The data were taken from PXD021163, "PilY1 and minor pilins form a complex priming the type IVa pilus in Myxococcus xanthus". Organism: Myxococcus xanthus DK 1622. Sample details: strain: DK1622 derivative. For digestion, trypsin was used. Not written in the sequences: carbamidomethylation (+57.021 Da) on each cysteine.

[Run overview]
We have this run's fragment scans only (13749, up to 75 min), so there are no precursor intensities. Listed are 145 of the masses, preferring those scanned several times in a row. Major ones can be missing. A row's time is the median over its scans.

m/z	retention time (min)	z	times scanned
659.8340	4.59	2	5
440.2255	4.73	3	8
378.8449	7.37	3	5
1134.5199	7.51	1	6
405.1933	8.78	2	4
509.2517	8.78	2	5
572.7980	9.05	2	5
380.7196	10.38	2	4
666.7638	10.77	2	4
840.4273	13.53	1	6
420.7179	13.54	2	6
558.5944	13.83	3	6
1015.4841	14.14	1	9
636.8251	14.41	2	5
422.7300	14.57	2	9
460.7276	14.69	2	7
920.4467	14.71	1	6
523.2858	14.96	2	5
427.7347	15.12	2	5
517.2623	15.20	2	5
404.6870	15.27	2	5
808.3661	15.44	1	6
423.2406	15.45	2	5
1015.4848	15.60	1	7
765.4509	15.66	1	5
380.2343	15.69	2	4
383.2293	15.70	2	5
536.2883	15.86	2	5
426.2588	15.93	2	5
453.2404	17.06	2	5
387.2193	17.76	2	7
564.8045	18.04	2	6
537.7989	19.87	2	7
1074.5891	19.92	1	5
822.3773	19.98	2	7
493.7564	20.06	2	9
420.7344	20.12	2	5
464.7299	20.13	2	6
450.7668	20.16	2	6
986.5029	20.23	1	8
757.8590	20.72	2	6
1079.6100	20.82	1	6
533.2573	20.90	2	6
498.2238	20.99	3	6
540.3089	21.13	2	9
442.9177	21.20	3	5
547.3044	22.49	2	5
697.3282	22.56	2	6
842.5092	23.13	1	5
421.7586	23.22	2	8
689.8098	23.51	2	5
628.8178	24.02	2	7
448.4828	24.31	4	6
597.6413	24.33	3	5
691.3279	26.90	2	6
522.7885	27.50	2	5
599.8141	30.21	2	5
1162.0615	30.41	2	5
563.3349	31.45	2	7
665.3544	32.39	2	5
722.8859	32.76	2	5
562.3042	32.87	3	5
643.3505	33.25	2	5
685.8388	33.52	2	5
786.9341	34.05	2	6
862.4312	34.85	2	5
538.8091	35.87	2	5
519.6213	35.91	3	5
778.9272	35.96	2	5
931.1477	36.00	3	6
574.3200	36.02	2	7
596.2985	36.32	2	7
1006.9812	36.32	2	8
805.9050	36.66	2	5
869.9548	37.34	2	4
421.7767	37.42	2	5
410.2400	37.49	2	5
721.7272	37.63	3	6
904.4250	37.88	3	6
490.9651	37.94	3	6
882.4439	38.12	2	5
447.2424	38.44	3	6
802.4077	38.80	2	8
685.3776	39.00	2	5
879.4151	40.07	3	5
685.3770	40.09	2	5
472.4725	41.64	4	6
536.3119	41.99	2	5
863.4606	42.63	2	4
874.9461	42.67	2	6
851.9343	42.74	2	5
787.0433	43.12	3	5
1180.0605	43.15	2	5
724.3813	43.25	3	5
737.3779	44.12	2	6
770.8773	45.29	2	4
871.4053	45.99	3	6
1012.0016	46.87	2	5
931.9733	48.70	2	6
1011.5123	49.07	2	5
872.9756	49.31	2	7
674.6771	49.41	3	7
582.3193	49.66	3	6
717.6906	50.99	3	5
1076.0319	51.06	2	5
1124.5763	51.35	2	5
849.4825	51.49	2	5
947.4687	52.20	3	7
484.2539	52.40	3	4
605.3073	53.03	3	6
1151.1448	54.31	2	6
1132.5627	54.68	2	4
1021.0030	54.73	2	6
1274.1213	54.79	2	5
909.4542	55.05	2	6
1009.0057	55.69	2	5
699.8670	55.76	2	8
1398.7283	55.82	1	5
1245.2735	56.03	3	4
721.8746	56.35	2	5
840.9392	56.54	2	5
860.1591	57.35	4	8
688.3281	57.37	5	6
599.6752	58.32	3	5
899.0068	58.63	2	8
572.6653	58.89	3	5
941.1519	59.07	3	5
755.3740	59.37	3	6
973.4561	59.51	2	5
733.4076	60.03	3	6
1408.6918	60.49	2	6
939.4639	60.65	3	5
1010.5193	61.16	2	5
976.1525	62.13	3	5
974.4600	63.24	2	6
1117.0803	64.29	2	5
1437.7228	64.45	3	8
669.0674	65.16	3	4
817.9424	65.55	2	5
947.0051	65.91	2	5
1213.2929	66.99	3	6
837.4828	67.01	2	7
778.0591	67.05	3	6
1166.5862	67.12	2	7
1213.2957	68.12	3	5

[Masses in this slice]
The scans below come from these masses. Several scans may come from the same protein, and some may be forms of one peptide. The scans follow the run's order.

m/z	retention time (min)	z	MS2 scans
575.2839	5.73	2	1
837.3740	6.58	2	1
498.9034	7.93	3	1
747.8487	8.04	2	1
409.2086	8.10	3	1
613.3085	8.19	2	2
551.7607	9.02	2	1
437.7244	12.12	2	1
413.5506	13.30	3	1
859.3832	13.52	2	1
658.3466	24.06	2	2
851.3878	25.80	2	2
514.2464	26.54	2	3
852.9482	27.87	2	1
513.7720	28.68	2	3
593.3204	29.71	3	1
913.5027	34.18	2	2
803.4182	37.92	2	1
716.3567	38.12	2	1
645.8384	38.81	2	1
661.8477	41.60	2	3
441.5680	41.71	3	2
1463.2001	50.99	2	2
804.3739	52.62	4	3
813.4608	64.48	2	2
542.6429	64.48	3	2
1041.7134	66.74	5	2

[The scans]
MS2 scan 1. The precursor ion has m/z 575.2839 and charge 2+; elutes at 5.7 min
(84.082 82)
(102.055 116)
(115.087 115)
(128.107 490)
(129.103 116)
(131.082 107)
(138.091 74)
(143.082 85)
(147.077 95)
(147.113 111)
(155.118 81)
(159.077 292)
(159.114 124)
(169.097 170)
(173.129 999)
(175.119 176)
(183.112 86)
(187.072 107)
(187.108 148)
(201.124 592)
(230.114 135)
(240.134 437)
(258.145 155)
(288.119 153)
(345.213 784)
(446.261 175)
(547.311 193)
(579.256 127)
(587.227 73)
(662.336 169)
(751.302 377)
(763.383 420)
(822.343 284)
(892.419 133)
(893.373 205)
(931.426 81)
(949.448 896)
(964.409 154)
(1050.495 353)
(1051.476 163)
Top candidate: VTGETDTTPTK 0.99
Source protein: Oligopeptide transporter, OPT family (MXAN_2405, Q1D9P8)
Fragment matches: 173.13 -> a2, 949.45 -> y9, 345.21 -> y3, 201.12 -> b2, 240.13 -> b3-H2O, 763.38 -> y7, 1050.50 -> y10, 159.08 -> internal TG, 547.31 -> y5, 446.26 -> y4, 662.34 -> y6, 258.15 -> b3, 288.12 -> internal TGE, 892.42 -> y8, 129.10 -> y1-H2O, 102.06 -> immonium E, 147.11 -> y1, 131.08 -> internal TG-CO, 187.07 -> internal GE, 183.11 -> b2-H2O, 84.08 -> immonium K-NH3

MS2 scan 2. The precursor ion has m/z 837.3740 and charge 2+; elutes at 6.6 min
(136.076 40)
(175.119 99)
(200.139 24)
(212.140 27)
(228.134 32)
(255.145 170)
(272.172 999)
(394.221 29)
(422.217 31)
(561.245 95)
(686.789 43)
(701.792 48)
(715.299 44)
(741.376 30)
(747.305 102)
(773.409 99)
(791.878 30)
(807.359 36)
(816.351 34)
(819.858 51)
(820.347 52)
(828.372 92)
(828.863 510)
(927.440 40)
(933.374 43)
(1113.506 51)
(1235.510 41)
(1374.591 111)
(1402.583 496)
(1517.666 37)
Top candidate: NLGHYRGEGECEPR 0.99
Source protein: Lipoprotein (MXAN_7333, Q1CVX7)
Fragment matches: 272.17 -> y2, 828.86 -> precursor-NH3(2+), 1402.58 -> b12, 255.15 -> y2-NH3, 1374.59 -> a12, 747.31 -> y6, 175.12 -> y1, 561.25 -> y4, 828.37 -> precursor-H2O(2+), 1113.51 -> b10, 701.79 -> b12(2+), 715.30 -> y12-NH3(2+), 686.79 -> y11-NH3(2+), 933.37 -> y8, 1235.51 -> y10-NH3, 136.08 -> immonium Y, 927.44 -> b8, 228.13 -> b2, 422.22 -> b4, 741.38 -> b6, 394.22 -> a4, 200.14 -> a2

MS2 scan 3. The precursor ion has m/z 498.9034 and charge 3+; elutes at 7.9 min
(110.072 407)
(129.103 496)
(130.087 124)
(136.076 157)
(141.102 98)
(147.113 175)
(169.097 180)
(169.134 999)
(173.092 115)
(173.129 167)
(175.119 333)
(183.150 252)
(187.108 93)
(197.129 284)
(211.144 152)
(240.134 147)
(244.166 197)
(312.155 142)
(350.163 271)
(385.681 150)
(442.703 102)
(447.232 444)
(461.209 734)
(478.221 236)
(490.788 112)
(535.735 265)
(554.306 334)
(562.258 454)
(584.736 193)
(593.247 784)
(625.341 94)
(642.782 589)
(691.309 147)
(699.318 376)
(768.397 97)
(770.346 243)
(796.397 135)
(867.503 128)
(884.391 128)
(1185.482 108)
Top candidate: LPVDDANAHDGSQR 0.99
Source protein: Lipoprotein (MXAN_2624, Q1D930)
Fragment matches: 169.13 -> internal PV-CO, 593.25 -> y11(2+), 461.21 -> y13(3+), 642.78 -> y12(2+), 562.26 -> y5, 447.23 -> y4, 110.07 -> immonium H, 699.32 -> y6, 175.12 -> y1, 197.13 -> internal PV, 350.16 -> y6(2+), 535.74 -> y10(2+), 183.15 -> a2, 478.22 -> y9(2+), 584.74 -> y11-NH3(2+), 211.14 -> b2, 385.68 -> y7(2+), 691.31 -> y13(2+), 312.16 -> internal PVD, 884.39 -> y8, 1185.48 -> y11, 442.70 -> y8(2+)

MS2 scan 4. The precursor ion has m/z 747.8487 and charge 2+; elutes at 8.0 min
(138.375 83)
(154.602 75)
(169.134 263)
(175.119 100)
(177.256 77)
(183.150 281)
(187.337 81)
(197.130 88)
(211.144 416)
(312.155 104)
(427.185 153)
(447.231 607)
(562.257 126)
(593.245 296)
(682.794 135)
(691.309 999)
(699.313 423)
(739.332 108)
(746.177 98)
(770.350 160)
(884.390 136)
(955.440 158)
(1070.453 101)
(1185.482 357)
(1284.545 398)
The same neutral mass as scan 3, in a different charge state and at about the same time. Recurring here: that scan's y1, y4, y5, y6, y8, y11, y11(2+) and y13(2+).
Top candidate: LPVDDANAHDGSQR 0.99
Source protein: Lipoprotein (MXAN_2624, Q1D930)
Fragment matches: 691.31 -> y13(2+), 447.23 -> y4, 699.31 -> y6, 211.14 -> b2, 1284.55 -> y12, 1185.48 -> y11, 593.25 -> y11(2+), 183.15 -> a2, 169.13 -> internal PV-CO, 770.35 -> y7, 955.44 -> y9, 884.39 -> y8, 682.79 -> y13-NH3(2+), 562.26 -> y5, 739.33 -> precursor-NH3(2+), 312.16 -> internal PVD, 1070.45 -> y10, 175.12 -> y1, 197.13 -> internal PV

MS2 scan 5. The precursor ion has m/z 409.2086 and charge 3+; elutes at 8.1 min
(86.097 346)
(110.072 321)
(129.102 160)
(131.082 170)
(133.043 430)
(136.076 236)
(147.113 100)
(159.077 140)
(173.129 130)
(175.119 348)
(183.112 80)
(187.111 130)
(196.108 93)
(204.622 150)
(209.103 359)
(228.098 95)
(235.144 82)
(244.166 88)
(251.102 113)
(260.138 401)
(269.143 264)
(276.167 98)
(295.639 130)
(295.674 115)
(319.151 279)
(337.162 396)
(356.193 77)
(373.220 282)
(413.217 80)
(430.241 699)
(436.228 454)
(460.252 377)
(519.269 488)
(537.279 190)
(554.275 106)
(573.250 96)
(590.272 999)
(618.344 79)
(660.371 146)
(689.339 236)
Top candidate: HAQVTVCGPTR 0.99
Source protein: TadE-like domain-containing protein (MXAN_1146, Q1DD67)
Fragment matches: 590.27 -> y5, 430.24 -> y4, 519.27 -> b5-H2O, 436.23 -> b4, 133.04 -> immonium C(cam), 260.14 -> b5-H2O(2+), 337.16 -> b3, 209.10 -> b2, 175.12 -> y1, 110.07 -> immonium H, 373.22 -> y3, 319.15 -> b3-H2O, 269.14 -> b5(2+), 689.34 -> y6, 537.28 -> b5, 187.11 -> y3(2+), 295.64 -> y5(2+), 276.17 -> y2, 573.25 -> y5-NH3, 413.22 -> y4-NH3, 356.19 -> y3-NH3

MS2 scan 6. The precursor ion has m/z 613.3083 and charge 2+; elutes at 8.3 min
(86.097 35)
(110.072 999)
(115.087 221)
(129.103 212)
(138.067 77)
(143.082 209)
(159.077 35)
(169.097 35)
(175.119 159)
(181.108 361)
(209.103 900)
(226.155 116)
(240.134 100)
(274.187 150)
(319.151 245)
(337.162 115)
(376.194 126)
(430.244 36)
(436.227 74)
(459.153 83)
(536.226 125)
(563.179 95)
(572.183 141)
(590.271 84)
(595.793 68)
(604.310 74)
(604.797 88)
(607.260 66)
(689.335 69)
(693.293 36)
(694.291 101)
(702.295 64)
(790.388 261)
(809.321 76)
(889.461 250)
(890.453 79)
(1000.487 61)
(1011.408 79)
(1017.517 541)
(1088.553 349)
The same neutral mass as scan 5, at another charge and at about the same time. The peaks in common include scan 5's b2, b3, b4, y1, y4, y5 and y6.
Top candidate: HAQVTVCGPTR 0.99
Source protein: TadE-like domain-containing protein (MXAN_1146, Q1DD67)
Fragment matches: 110.07 -> immonium H, 209.10 -> b2, 1017.52 -> y9, 181.11 -> a2, 1088.55 -> y10, 790.39 -> y7, 889.46 -> y8, 319.15 -> b3-H2O, 175.12 -> y1, 337.16 -> b3, 604.80 -> precursor-NH3(2+), 590.27 -> y5, 436.23 -> b4, 604.31 -> precursor-H2O(2+), 689.34 -> y6, 1000.49 -> y9-NH3, 430.24 -> y4

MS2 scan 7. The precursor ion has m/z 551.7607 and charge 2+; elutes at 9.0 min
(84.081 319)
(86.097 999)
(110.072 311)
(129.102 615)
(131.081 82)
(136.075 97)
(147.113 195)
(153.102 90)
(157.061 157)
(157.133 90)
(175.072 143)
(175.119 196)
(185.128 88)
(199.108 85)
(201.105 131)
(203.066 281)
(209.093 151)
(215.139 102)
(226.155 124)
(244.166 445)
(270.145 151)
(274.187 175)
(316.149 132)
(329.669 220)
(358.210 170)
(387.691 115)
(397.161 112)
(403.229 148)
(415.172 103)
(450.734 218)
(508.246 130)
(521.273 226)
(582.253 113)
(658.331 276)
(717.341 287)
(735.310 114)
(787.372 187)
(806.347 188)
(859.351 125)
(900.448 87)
Top candidate: SDLEHYNPK 0.99
Source protein: Lipoprotein (MXAN_5757, Q1D0C9)
Fragment matches: 86.10 -> immonium L/I, 129.10 -> y1-H2O, 244.17 -> y2, 84.08 -> immonium K-NH3, 110.07 -> immonium H, 203.07 -> b2, 658.33 -> y5, 521.27 -> y4, 329.67 -> y5(2+), 450.73 -> y7(2+), 147.11 -> y1, 787.37 -> y6, 358.21 -> y3, 175.07 -> a2, 316.15 -> b3, 508.25 -> y8(2+), 859.35 -> b7, 226.16 -> y2-H2O, 582.25 -> b5, 415.17 -> internal HYN, 136.08 -> immonium Y, 900.45 -> y7

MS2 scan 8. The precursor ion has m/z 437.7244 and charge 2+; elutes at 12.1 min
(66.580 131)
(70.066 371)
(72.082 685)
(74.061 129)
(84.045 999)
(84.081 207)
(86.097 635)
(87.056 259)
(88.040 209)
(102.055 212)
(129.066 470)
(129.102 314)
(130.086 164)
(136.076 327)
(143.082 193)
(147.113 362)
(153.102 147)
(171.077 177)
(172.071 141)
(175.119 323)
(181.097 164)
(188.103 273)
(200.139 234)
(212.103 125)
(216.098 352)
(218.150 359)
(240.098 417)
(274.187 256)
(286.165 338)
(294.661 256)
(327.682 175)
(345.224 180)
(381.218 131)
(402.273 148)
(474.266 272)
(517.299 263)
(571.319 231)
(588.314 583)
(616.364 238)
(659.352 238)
Top candidate: NTAPTGWK 0.90
Source protein: TadE-like domain-containing protein (MXAN_1146, Q1DD67)
Fragment matches: 588.31 -> y5, 70.07 -> immonium P, 147.11 -> y1, 216.10 -> b2, 129.10 -> y1-H2O, 188.10 -> a2, 87.06 -> a1, 294.66 -> y5(2+), 659.35 -> y6, 84.08 -> immonium K-NH3, 130.09 -> y1-NH3, 74.06 -> immonium T

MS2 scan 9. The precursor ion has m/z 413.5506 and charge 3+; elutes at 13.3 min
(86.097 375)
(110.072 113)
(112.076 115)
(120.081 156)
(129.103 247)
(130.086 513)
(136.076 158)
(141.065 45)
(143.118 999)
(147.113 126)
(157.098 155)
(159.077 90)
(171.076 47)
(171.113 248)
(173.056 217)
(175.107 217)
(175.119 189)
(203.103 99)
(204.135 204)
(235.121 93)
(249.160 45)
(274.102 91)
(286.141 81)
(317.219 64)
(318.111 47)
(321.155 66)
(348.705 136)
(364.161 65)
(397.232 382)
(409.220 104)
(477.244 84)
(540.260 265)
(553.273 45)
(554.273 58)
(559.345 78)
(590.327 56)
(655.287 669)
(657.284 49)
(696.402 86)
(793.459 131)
Top candidate: TTDGAPHEILGK 0.99
Source protein: Lipoprotein (MXAN_5757, Q1D0C9)
Fragment matches: 130.09 -> y1-NH3, 397.23 -> y7(2+), 86.10 -> immonium L/I, 129.10 -> y1-H2O, 175.11 -> a2, 204.14 -> y2, 348.71 -> y6(2+), 793.46 -> y7, 147.11 -> y1, 110.07 -> immonium H, 203.10 -> b2, 274.10 -> internal TDG, 696.40 -> y6, 477.24 -> internal PHEI, 559.35 -> y5, 364.16 -> internal PHE, 317.22 -> y3, 590.33 -> internal PHEIL
Probable co-eluting peptide: AVDMAYR, 2+, precursor 413.20. Ions: 171.11 -> b2, 175.12 -> y1, 286.14 -> b3, 409.22 -> y3, 540.26 -> y4, 655.29 -> y5

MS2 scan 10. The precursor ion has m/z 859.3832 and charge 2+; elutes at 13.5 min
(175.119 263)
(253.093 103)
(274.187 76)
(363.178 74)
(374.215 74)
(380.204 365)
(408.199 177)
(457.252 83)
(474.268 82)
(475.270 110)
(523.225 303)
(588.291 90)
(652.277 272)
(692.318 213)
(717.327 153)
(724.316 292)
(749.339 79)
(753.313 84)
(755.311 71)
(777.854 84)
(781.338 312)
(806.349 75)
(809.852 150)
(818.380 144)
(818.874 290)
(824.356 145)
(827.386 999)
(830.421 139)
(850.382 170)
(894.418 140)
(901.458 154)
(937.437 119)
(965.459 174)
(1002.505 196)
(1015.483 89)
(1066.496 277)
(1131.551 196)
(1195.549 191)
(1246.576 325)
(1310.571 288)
Top candidate: VGNHDETAIEMM(ox)QAR 0.60; else VGNHDETAIEM(ox)MQAR 0.40
These differ only in where the modification sits.
Source protein: Lipoprotein (MXAN_7333, Q1CVX7)
Fragment matches, assuming the first: 827.39 -> precursor-CH4SO(2+), 380.20 -> a4, 1246.58 -> y11-CH4SO, 781.34 -> y6, 523.23 -> b5, 724.32 -> y12(2+), 1310.57 -> y11, 1066.50 -> b10, 652.28 -> b6, 175.12 -> y1, 692.32 -> y12-CH4SO(2+), 1131.55 -> y10-CH4SO, 1002.51 -> y9-CH4SO, 1195.55 -> y10, 408.20 -> b4, 965.46 -> y8, 850.38 -> precursor-H2O(2+), 901.46 -> y8-CH4SO, 809.85 -> y14(2+), 824.36 -> b8, 894.42 -> y7, 830.42 -> y7-CH4SO, 937.44 -> b9, 253.09 -> internal HD, 588.29 -> y5-CH4SO, 777.85 -> y14-CH4SO(2+), 753.31 -> b7, 457.25 -> y4-CH4SO, 806.35 -> b8-H2O, 374.22 -> y3

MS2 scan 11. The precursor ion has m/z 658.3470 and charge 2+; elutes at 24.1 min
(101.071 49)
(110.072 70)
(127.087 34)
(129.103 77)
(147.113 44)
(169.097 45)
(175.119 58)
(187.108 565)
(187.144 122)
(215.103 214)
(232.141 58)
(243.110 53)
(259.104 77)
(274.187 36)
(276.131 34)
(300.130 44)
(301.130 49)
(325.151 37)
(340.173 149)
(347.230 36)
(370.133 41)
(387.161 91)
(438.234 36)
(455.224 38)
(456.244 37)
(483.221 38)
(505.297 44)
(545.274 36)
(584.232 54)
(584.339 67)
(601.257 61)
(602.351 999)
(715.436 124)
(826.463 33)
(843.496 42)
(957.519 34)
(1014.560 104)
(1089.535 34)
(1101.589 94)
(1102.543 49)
Top candidate: DVSGNQIPGTSLK 0.99
Source protein: TadE-like domain-containing protein (MXAN_1146, Q1DD67)
Fragment matches: 602.35 -> y6, 187.11 -> a2, 215.10 -> b2, 715.44 -> y7, 1014.56 -> y10, 1101.59 -> y11, 387.16 -> internal SGNQ, 259.10 -> internal SGN, 129.10 -> y1-H2O, 584.34 -> y6-H2O, 601.26 -> b6, 584.23 -> b6-NH3, 243.11 -> internal NQ, 101.07 -> immonium Q, 505.30 -> y5, 300.13 -> internal GNQ, 147.11 -> y1, 843.50 -> y8, 456.24 -> internal PGTSL, 347.23 -> y3, 826.46 -> y8-NH3

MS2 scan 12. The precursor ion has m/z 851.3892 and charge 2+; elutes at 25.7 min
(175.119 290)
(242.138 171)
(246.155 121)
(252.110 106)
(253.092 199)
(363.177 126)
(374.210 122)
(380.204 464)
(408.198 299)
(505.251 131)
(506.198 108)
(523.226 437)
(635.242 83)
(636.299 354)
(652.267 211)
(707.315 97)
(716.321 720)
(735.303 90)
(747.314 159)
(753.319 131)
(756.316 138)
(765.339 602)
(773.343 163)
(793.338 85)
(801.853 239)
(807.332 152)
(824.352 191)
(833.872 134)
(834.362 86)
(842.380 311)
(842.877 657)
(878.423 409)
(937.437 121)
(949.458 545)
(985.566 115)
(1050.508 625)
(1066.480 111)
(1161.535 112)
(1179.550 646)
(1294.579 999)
Top candidate: VGNHDETAIEMMQAR 0.99
Source protein: Lipoprotein (MXAN_7333, Q1CVX7)
Fragment matches: 1294.58 -> y11, 716.32 -> y12(2+), 842.88 -> precursor-NH3(2+), 1179.55 -> y10, 1050.51 -> y9, 765.34 -> y6, 949.46 -> y8, 380.20 -> a4, 523.23 -> b5, 878.42 -> y7, 636.30 -> y5, 842.38 -> precursor-H2O(2+), 408.20 -> b4, 175.12 -> y1, 801.85 -> y14(2+), 652.27 -> b6, 253.09 -> internal HD, 824.35 -> b8, 773.34 -> y13(2+), 807.33 -> b8-NH3, 505.25 -> y4, 753.32 -> b7, 374.21 -> y3, 937.44 -> b9, 246.16 -> y2, 1161.54 -> y10-H2O, 1066.48 -> b10, 506.20 -> b5-NH3, 252.11 -> internal NH, 707.32 -> y12-H2O(2+), 735.30 -> b7-H2O, 793.34 -> y14-NH3(2+), 635.24 -> b6-NH3

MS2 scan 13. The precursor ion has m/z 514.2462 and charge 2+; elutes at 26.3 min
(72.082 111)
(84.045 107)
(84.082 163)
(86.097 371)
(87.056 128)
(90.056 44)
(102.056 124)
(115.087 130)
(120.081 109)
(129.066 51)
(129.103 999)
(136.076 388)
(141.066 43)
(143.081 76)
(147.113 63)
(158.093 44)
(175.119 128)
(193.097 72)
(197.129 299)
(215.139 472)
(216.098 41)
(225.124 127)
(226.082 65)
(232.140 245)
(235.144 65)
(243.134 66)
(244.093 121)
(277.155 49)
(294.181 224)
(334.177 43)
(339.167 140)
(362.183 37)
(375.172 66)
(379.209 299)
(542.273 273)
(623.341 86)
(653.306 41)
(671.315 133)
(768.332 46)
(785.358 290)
Top candidate: ELNEYFGR 0.99
Source protein: Small ribosomal subunit protein uS9 (rpsI, Q1DAU4)
Fragment matches: 215.14 -> a2, 136.08 -> immonium Y, 86.10 -> immonium L/I, 379.21 -> y3, 785.36 -> y6, 542.27 -> y4, 232.14 -> y2, 339.17 -> b3-H2O, 671.32 -> y5, 87.06 -> immonium N, 175.12 -> y1, 225.12 -> b2-H2O, 102.06 -> a1, 244.09 -> internal NE, 120.08 -> immonium F, 84.05 -> immonium E-H2O, 243.13 -> b2, 226.08 -> internal NE-H2O, 768.33 -> y6-NH3, 158.09 -> y1-NH3, 216.10 -> internal NE-CO, 653.31 -> y5-H2O, 362.18 -> y3-NH3

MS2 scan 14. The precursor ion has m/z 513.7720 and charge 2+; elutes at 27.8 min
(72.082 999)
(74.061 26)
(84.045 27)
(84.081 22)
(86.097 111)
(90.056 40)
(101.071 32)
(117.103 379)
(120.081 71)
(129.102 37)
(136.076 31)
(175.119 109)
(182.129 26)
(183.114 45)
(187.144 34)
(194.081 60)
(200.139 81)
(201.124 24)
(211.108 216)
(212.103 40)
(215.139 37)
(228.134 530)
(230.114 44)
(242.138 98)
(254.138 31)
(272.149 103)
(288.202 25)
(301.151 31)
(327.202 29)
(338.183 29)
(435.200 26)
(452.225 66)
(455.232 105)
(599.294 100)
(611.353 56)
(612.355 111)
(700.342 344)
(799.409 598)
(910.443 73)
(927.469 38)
Top candidate: VQVTFNYR 0.99
Source protein: TadE-like domain-containing protein (MXAN_1146, Q1DD67)
Fragment matches: 72.08 -> immonium V, 799.41 -> y6, 228.13 -> b2, 700.34 -> y5, 211.11 -> b2-NH3, 175.12 -> y1, 455.23 -> y7-H2O(2+), 599.29 -> y4, 200.14 -> a2, 910.44 -> y7-NH3, 120.08 -> immonium F, 452.23 -> y3, 183.11 -> internal VT-H2O, 927.47 -> y7, 101.07 -> immonium Q, 136.08 -> immonium Y, 327.20 -> b3, 338.18 -> y2, 84.05 -> immonium Q-NH3, 435.20 -> y3-NH3, 74.06 -> immonium T, 201.12 -> internal VT

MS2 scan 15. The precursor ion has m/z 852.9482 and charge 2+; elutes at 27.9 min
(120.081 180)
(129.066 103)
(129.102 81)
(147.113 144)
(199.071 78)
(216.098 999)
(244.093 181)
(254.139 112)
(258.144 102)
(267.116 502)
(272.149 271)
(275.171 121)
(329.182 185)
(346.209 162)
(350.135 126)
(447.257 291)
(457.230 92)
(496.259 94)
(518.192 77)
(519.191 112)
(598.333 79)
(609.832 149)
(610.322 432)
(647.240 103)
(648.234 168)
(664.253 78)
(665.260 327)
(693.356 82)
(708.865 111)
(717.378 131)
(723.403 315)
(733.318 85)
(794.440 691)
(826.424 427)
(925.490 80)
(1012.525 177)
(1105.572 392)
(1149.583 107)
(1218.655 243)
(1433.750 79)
Top candidate: VIEDVHSVPMPGTPAR 0.85; else something else 0.15
Source protein: Lipoprotein (MXAN_2624, Q1D930)
Fragment matches: 826.42 -> y8, 1012.53 -> y10, 1149.58 -> y11, 457.23 -> b4, 693.36 -> b6, 925.49 -> y9, 598.33 -> y6

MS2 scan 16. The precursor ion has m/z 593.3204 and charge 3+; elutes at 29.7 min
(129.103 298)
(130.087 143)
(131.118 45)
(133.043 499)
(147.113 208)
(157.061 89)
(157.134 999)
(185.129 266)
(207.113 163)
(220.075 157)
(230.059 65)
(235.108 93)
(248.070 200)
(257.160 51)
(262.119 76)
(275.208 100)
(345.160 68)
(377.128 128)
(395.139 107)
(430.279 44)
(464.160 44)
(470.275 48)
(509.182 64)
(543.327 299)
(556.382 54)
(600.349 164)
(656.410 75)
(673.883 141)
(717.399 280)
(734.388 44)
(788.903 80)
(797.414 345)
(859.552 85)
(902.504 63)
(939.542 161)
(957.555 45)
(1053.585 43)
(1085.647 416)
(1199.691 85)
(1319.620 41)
Top candidate: ALCSFNPEFRPALKK 0.99
Source protein: Small ribosomal subunit protein uS9 (rpsI, Q1DAU4)
Fragment matches: 157.13 -> a2, 133.04 -> immonium C(cam), 1085.65 -> y9, 797.41 -> y13(2+), 543.33 -> y9(2+), 129.10 -> y1-H2O, 717.40 -> y12(2+), 185.13 -> b2, 147.11 -> y1, 248.07 -> internal CS, 600.35 -> y10(2+), 207.11 -> internal SF-CO, 220.08 -> internal CS-CO, 130.09 -> y1-NH3, 673.88 -> y11(2+), 377.13 -> internal CSF-H2O, 395.14 -> internal CSF, 275.21 -> y2, 235.11 -> internal SF, 859.55 -> y7, 1199.69 -> y10, 788.90 -> y13-NH3(2+), 262.12 -> internal FN, 345.16 -> b3, 230.06 -> internal CS-H2O, 509.18 -> internal CSFN, 556.38 -> y5, 430.28 -> y7(2+), 1319.62 -> b11

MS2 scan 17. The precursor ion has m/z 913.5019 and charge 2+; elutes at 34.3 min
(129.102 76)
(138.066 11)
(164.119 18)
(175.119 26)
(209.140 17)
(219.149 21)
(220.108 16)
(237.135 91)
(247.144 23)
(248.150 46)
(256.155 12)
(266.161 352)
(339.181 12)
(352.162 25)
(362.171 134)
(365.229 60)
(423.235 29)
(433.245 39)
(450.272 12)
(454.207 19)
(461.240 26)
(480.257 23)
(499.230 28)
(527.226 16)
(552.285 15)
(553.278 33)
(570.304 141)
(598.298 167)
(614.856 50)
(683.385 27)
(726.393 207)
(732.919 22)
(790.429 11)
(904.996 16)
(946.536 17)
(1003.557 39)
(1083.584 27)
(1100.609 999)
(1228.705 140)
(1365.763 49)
Top candidate: VFDVHKPGPVVVETFR 0.99
Source protein: Lipoprotein (MXAN_7333, Q1CVX7)
Fragment matches: 1100.61 -> y10, 266.16 -> internal HK, 726.39 -> b6, 598.30 -> b5, 570.30 -> a5, 1228.71 -> y11, 362.17 -> b3, 237.14 -> internal VH, 365.23 -> internal VHK, 614.86 -> y11(2+), 1365.76 -> y12, 1003.56 -> y9, 433.25 -> a4, 423.24 -> y3, 499.23 -> internal FDVH, 683.39 -> y12(2+), 1083.58 -> y10-NH3, 175.12 -> y1, 461.24 -> b4, 352.16 -> internal DVH, 247.14 -> b2, 480.26 -> b9-H2O(2+), 732.92 -> y13(2+), 219.15 -> a2, 946.54 -> y8, 209.14 -> internal VH-CO, 905.00 -> precursor-NH3(2+), 450.27 -> internal PGPVV, 790.43 -> y14(2+)

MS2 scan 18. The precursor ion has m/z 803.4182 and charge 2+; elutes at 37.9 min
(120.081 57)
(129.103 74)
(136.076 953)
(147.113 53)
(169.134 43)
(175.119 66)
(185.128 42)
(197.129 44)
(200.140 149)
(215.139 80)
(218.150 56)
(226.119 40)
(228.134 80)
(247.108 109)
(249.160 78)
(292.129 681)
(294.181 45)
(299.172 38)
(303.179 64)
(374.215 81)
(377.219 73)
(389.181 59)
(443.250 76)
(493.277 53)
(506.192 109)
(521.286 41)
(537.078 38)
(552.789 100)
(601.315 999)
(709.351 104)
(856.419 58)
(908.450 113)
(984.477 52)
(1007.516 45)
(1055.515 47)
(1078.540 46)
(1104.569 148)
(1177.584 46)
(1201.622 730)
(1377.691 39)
Top candidate: GAYIPPVGSAAEFQAK 0.99
Source protein: TadE-like domain-containing protein (MXAN_1146, Q1DD67)
Fragment matches: 601.32 -> y12(2+), 136.08 -> immonium Y, 1201.62 -> y12, 292.13 -> b3, 200.14 -> y2-H2O, 1104.57 -> y11, 908.45 -> y9, 552.79 -> y11(2+), 129.10 -> y1-H2O, 120.08 -> immonium F, 218.15 -> y2, 147.11 -> y1, 493.28 -> y4, 294.18 -> internal PPV, 1007.52 -> y10, 197.13 -> internal PV, 169.13 -> internal PV-CO

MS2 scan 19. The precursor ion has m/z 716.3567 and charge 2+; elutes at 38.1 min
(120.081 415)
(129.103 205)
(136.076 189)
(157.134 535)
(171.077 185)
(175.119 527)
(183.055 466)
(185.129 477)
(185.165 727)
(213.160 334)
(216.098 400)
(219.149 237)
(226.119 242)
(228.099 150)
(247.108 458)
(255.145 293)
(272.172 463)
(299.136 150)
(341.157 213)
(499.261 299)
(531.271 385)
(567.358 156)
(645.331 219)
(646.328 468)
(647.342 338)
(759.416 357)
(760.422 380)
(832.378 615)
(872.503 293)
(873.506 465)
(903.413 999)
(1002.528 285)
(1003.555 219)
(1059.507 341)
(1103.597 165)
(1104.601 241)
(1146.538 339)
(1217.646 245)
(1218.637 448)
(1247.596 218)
Top candidate: ALTSGVAWDMQPR 0.99
Source protein: WD40-like repeat/amidohydrolase domain protein (MXAN_0075, Q1DG65)
Fragment matches: 903.41 -> y7, 832.38 -> y6, 157.13 -> a2, 175.12 -> y1, 185.13 -> b2, 272.17 -> y2, 531.27 -> y4, 1059.51 -> y9, 1146.54 -> y10, 255.15 -> y2-NH3, 1247.60 -> y11

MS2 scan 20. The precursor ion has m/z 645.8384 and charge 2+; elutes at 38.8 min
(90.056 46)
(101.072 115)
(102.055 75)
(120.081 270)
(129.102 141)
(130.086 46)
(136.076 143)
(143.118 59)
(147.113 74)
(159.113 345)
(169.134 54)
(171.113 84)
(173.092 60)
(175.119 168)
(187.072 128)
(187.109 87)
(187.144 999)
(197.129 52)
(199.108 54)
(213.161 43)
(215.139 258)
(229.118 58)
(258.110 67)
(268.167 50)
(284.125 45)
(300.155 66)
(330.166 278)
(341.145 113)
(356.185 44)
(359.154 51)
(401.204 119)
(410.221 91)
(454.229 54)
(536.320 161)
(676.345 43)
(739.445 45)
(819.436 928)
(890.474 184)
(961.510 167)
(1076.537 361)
Top candidate: TLDAAPADLTFR 0.99
Source protein: Lipoprotein (MXAN_2624, Q1D930)
Fragment matches: 187.14 -> a2, 819.44 -> y7, 1076.54 -> y10, 330.17 -> b3, 120.08 -> immonium F, 215.14 -> b2, 890.47 -> y8, 175.12 -> y1, 961.51 -> y9, 536.32 -> y4, 187.07 -> internal DA, 401.20 -> b4, 410.22 -> y7(2+), 258.11 -> internal DAA, 300.16 -> internal LDA, 229.12 -> internal LD, 454.23 -> b5-H2O, 197.13 -> b2-H2O, 284.13 -> internal PAD

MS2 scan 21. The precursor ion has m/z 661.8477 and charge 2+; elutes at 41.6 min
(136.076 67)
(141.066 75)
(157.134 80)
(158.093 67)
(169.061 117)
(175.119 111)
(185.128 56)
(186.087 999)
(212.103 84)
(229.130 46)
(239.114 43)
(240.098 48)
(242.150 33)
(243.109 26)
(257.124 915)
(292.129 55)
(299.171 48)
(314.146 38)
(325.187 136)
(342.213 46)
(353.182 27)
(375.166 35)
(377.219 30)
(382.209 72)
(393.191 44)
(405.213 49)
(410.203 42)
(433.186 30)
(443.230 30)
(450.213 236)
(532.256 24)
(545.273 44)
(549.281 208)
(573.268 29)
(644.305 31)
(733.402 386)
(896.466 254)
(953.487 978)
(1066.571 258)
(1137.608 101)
Top candidate: ANALGYALVGSMR 0.98
Source protein: MotA/TolQ/ExbB proton channel family protein (MXAN_6483, Q1CYB8)
Fragment matches: 186.09 -> b2, 953.49 -> y9, 257.12 -> b3, 733.40 -> y7, 1066.57 -> y10, 896.47 -> y8, 450.21 -> y4, 549.28 -> y5, 169.06 -> b2-NH3, 175.12 -> y1, 1137.61 -> y11, 157.13 -> internal AL-CO, 158.09 -> a2, 136.08 -> immonium Y, 185.13 -> internal AL, 292.13 -> internal GYA, 405.21 -> internal ALGY, 299.17 -> internal NAL, 240.10 -> b3-NH3, 229.13 -> a3, 393.19 -> y3, 239.11 -> b3-H2O, 410.20 -> b5-NH3, 375.17 -> internal VGSM, 242.15 -> internal ALG, 644.31 -> b7-NH3, 433.19 -> y4-NH3, 573.27 -> b6-NH3, 353.18 -> b4-NH3, 532.26 -> y5-NH3

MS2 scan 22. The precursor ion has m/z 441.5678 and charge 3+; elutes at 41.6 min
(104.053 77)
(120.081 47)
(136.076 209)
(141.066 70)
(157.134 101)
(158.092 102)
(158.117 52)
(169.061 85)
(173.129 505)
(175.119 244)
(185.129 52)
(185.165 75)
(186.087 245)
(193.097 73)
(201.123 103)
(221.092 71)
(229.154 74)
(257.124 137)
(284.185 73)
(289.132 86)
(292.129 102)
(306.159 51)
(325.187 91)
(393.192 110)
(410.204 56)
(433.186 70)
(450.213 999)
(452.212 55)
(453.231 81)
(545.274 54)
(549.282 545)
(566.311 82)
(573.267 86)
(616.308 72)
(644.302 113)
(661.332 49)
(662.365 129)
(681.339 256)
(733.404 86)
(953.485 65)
Same neutral mass as scan 21, at another charge and at about the same time. Recurring here: that scan's b2, b3, y1, y3, y4, y5, y7 and y9.
Top candidate: ANALGYALVGSMR 0.99
Source protein: MotA/TolQ/ExbB proton channel family protein (MXAN_6483, Q1CYB8)
Fragment matches: 450.21 -> y4, 549.28 -> y5, 186.09 -> b2, 175.12 -> y1, 136.08 -> immonium Y, 257.12 -> b3, 662.37 -> y6, 644.30 -> b7-NH3, 393.19 -> y3, 292.13 -> internal GYA, 158.09 -> a2, 157.13 -> internal AL-CO, 573.27 -> b6-NH3, 289.13 -> y2-NH3, 733.40 -> y7, 169.06 -> b2-NH3, 104.05 -> immonium M, 193.10 -> internal GY-CO, 221.09 -> internal GY, 433.19 -> y4-NH3, 953.49 -> y9, 410.20 -> b5-NH3, 185.13 -> internal AL, 306.16 -> y2, 661.33 -> b7

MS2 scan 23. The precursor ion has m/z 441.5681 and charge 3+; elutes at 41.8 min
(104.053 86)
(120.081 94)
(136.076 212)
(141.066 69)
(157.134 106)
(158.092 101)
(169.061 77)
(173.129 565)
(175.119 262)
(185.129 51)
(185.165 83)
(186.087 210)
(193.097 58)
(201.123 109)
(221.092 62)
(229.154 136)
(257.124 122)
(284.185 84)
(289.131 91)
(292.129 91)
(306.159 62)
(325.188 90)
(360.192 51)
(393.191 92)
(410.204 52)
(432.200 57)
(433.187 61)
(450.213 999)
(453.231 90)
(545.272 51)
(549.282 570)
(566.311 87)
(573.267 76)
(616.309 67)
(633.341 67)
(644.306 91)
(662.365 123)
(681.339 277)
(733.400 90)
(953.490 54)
The same precursor as scan 22 and at about the same time. Recurring here: scan 22's y1, y2, y3, y4, y5, y6, y7 and y9.
Top candidate: ANALGYALVGSMR 0.99
Source protein: MotA/TolQ/ExbB proton channel family protein (MXAN_6483, Q1CYB8)
Fragment matches: 450.21 -> y4, 549.28 -> y5, 175.12 -> y1, 136.08 -> immonium Y, 186.09 -> b2, 662.37 -> y6, 257.12 -> b3, 157.13 -> internal AL-CO, 158.09 -> a2, 393.19 -> y3, 644.31 -> b7-NH3, 289.13 -> y2-NH3, 292.13 -> internal GYA, 733.40 -> y7, 104.05 -> immonium M, 169.06 -> b2-NH3, 573.27 -> b6-NH3, 306.16 -> y2, 221.09 -> internal GY, 433.19 -> y4-NH3, 193.10 -> internal GY-CO, 432.20 -> y4-H2O, 953.49 -> y9, 410.20 -> b5-NH3, 185.13 -> internal AL

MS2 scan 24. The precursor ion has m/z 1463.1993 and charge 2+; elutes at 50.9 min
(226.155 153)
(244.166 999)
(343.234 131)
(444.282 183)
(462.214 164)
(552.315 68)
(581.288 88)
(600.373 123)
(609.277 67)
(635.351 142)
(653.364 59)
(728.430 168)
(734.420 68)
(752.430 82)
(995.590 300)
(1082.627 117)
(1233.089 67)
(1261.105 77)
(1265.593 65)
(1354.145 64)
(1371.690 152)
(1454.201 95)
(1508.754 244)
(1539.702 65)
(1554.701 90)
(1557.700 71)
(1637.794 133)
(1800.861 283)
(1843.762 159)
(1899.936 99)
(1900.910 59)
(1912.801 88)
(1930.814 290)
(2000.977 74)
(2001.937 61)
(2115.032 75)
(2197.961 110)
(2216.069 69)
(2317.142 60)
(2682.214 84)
Top candidate: FAWGFTTNTVYEHCESPGLGAGVTVPK 0.99
Source protein: Lipoprotein (MXAN_7333, Q1CVX7)
Fragment matches: 244.17 -> y2, 995.59 -> y11, 1930.81 -> b16, 1800.86 -> y17, 1508.75 -> y15, 444.28 -> y4, 728.43 -> y8, 462.21 -> b4, 1843.76 -> b15, 226.16 -> y2-H2O, 1371.69 -> y14, 1637.79 -> y16, 343.23 -> y3, 600.37 -> y6, 1082.63 -> y12, 2197.96 -> b19, 1899.94 -> y18, 1454.20 -> precursor-H2O(2+), 1554.70 -> b13, 1912.80 -> b16-H2O, 581.29 -> a5, 2682.21 -> b25, 1261.11 -> y24(2+), 2115.03 -> y20, 2000.98 -> y19, 2216.07 -> y21, 609.28 -> b5, 1354.15 -> y25(2+)

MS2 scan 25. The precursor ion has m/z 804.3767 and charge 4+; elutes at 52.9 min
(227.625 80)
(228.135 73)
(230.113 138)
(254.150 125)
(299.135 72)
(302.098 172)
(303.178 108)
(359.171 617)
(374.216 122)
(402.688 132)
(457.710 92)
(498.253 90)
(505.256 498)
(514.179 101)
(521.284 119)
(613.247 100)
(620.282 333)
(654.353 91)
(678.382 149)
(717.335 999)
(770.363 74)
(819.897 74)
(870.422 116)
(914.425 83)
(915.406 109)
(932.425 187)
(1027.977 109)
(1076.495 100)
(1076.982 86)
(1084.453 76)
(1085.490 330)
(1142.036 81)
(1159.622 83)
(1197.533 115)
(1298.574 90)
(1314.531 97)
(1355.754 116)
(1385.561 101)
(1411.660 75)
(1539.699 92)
Top candidate: DGEETVQLTIHGDHLFFDDLQSPDAQMR 0.90
Source protein: Lipoprotein (MXAN_7333, Q1CVX7)
Fragment matches: 717.34 -> y6, 359.17 -> y6(2+), 505.26 -> y4, 620.28 -> y5, 1085.49 -> b19(2+), 932.43 -> y8, 302.10 -> b3, 402.69 -> y7(2+), 1027.98 -> b18(2+), 915.41 -> y8-NH3, 514.18 -> b5-H2O, 613.25 -> b6-H2O, 457.71 -> y8-H2O(2+), 1076.98 -> b19-NH3(2+), 1142.04 -> b20(2+), 228.14 -> internal VQ

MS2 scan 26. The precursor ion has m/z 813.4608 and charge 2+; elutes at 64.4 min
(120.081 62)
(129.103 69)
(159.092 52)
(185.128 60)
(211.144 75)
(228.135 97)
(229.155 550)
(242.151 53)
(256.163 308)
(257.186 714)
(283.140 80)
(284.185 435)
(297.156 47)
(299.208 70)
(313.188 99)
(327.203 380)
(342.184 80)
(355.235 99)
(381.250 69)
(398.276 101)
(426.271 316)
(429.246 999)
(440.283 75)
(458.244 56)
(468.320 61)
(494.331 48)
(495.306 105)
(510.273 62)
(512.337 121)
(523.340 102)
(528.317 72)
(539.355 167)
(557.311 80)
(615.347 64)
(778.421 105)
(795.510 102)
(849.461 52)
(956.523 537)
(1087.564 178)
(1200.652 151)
Top candidate: AALAVLMPMLSVPGQK 0.99
Source protein: TadE-like domain-containing protein (MXAN_1146, Q1DD67)
Fragment matches: 429.25 -> y4, 956.52 -> y9, 327.20 -> b4, 426.27 -> b5, 256.16 -> b3, 1087.56 -> y10, 539.36 -> b6, 1200.65 -> y11, 398.28 -> a5, 355.24 -> internal ALAV, 342.18 -> internal LMP, 283.14 -> internal PGQ, 528.32 -> y5, 299.21 -> a4, 129.10 -> y1-H2O, 615.35 -> y6, 185.13 -> internal AL

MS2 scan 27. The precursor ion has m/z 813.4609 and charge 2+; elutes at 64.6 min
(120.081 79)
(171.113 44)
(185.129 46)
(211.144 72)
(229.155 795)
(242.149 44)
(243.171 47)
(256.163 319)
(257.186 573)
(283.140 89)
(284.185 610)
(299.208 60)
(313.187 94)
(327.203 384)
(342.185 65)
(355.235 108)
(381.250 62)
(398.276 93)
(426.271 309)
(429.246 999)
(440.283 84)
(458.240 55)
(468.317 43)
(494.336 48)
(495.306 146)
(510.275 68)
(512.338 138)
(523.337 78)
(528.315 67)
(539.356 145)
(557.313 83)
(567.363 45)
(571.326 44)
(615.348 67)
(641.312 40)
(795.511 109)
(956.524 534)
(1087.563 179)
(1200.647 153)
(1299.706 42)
Same precursor as scan 26 and at about the same time. Recurring here: that scan's b5, b6, y4, y5, y6, y9, y10 and y11.
Top candidate: AALAVLMPMLSVPGQK 0.99
Source protein: TadE-like domain-containing protein (MXAN_1146, Q1DD67)
Fragment matches: 429.25 -> y4, 956.52 -> y9, 327.20 -> b4, 256.16 -> b3, 426.27 -> b5, 1087.56 -> y10, 1200.65 -> y11, 539.36 -> b6, 355.24 -> internal ALAV, 398.28 -> a5, 283.14 -> internal PGQ, 528.32 -> y5, 615.35 -> y6, 342.19 -> internal LMP, 299.21 -> a4, 185.13 -> internal AL, 171.11 -> internal AV, 1299.71 -> y12

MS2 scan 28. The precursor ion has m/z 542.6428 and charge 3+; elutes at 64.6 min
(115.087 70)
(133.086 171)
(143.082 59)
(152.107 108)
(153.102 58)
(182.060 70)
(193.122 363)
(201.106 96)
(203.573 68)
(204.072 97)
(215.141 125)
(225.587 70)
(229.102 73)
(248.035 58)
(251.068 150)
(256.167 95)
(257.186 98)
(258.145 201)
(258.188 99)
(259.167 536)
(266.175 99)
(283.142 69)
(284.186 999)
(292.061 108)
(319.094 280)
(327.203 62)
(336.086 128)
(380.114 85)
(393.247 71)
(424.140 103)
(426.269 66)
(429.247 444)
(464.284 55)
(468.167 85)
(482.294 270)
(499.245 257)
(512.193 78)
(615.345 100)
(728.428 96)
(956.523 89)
The same neutral mass as scan 26, at another charge and at about the same time. Shared peaks include scan 26's b3, b4, b5, y4, y6 and y9.
Top candidate: AALAVLMPMLSVPGQK 0.99
Source protein: TadE-like domain-containing protein (MXAN_1146, Q1DD67)
Fragment matches: 429.25 -> y4, 258.15 -> y2-NH3, 615.35 -> y6, 728.43 -> y7, 256.17 -> b3, 956.52 -> y9, 115.09 -> a2, 283.14 -> internal PGQ, 426.27 -> b5, 327.20 -> b4, 143.08 -> b2

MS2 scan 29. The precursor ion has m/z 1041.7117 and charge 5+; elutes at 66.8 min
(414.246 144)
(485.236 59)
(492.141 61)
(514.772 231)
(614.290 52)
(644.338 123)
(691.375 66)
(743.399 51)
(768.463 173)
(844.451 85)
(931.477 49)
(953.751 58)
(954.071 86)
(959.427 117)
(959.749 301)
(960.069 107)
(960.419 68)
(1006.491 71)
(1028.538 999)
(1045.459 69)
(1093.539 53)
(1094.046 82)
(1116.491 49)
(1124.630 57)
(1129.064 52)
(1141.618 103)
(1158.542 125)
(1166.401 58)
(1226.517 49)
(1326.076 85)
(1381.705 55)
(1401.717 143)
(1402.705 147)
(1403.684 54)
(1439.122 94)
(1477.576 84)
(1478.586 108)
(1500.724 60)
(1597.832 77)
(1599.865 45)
Top candidate: no confident match

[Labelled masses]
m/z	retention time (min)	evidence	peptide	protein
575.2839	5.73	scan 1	VTGETDTTPTK	Oligopeptide transporter, OPT family (Q1D9P8)
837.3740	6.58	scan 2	NLGHYRGEGECEPR	Lipoprotein (Q1CVX7)
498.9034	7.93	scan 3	LPVDDANAHDGSQR	Lipoprotein (Q1D930)
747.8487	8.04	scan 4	LPVDDANAHDGSQR	Lipoprotein (Q1D930)
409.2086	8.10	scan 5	HAQVTVCGPTR	TadE-like domain-containing protein (Q1DD67)
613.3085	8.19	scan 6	HAQVTVCGPTR	TadE-like domain-containing protein (Q1DD67)
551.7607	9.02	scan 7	SDLEHYNPK	Lipoprotein (Q1D0C9)
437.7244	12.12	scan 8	NTAPTGWK	TadE-like domain-containing protein (Q1DD67)
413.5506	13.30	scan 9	TTDGAPHEILGK	Lipoprotein (Q1D0C9)
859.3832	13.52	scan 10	VGNHDETAIEMM(ox)QAR (site uncertain)	Lipoprotein (Q1CVX7)
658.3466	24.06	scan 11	DVSGNQIPGTSLK	TadE-like domain-containing protein (Q1DD67)
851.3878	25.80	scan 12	VGNHDETAIEMMQAR	Lipoprotein (Q1CVX7)
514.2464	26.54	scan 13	ELNEYFGR	rpsI
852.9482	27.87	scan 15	VIEDVHSVPMPGTPAR	Lipoprotein (Q1D930)
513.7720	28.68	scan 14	VQVTFNYR	TadE-like domain-containing protein (Q1DD67)
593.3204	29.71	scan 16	ALCSFNPEFRPALKK	rpsI
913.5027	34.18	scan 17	VFDVHKPGPVVVETFR	Lipoprotein (Q1CVX7)
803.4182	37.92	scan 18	GAYIPPVGSAAEFQAK	TadE-like domain-containing protein (Q1DD67)
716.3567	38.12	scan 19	ALTSGVAWDMQPR	WD40-like repeat/amidohydrolase domain protein (Q1DG65)
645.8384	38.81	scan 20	TLDAAPADLTFR	Lipoprotein (Q1D930)
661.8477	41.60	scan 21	ANALGYALVGSMR	MotA/TolQ/ExbB proton channel family protein (Q1CYB8)
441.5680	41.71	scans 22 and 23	ANALGYALVGSMR	MotA/TolQ/ExbB proton channel family protein (Q1CYB8)
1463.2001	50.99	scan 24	FAWGFTTNTVYEHCESPGLGAGVTVPK	Lipoprotein (Q1CVX7)
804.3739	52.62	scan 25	DGEETVQLTIHGDHLFFDDLQSPDAQMR	Lipoprotein (Q1CVX7)
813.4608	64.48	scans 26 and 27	AALAVLMPMLSVPGQK	TadE-like domain-containing protein (Q1DD67)
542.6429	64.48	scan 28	AALAVLMPMLSVPGQK	TadE-like domain-containing protein (Q1DD67)
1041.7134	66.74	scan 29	not assigned	-

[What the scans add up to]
- Scans 2, 10, 12, 17, 24 and 25: 5 peptides of Lipoprotein (MXAN_7333, Q1CVX7). These scans cover residues 74-104, 159-213 and 271-284 of its 286 residues.
- Scans 3, 4, 15 and 20: 3 peptides of Lipoprotein (MXAN_2624, Q1D930). These scans cover residues 43-54, 135-150 and 162-175 of its 400 residues.
- Scans 5, 6, 8, 11, 14, 18, 26, 27 and 28: 6 peptides of TadE-like domain-containing protein (MXAN_1146, Q1DD67). These scans cover residues 68-99, 102-125, 142-149 and 158-165 of its 260 residues.
- Scans 7 and 9: 2 peptides of Lipoprotein (MXAN_5757, Q1D0C9). These scans cover residues 99-110 and 164-172 of its 183 residues.
- Scans 13 and 16: 2 peptides of Small ribosomal subunit protein uS9 (rpsI, Q1DAU4). These scans cover residues 37-44 and 89-103 of its 133 residues.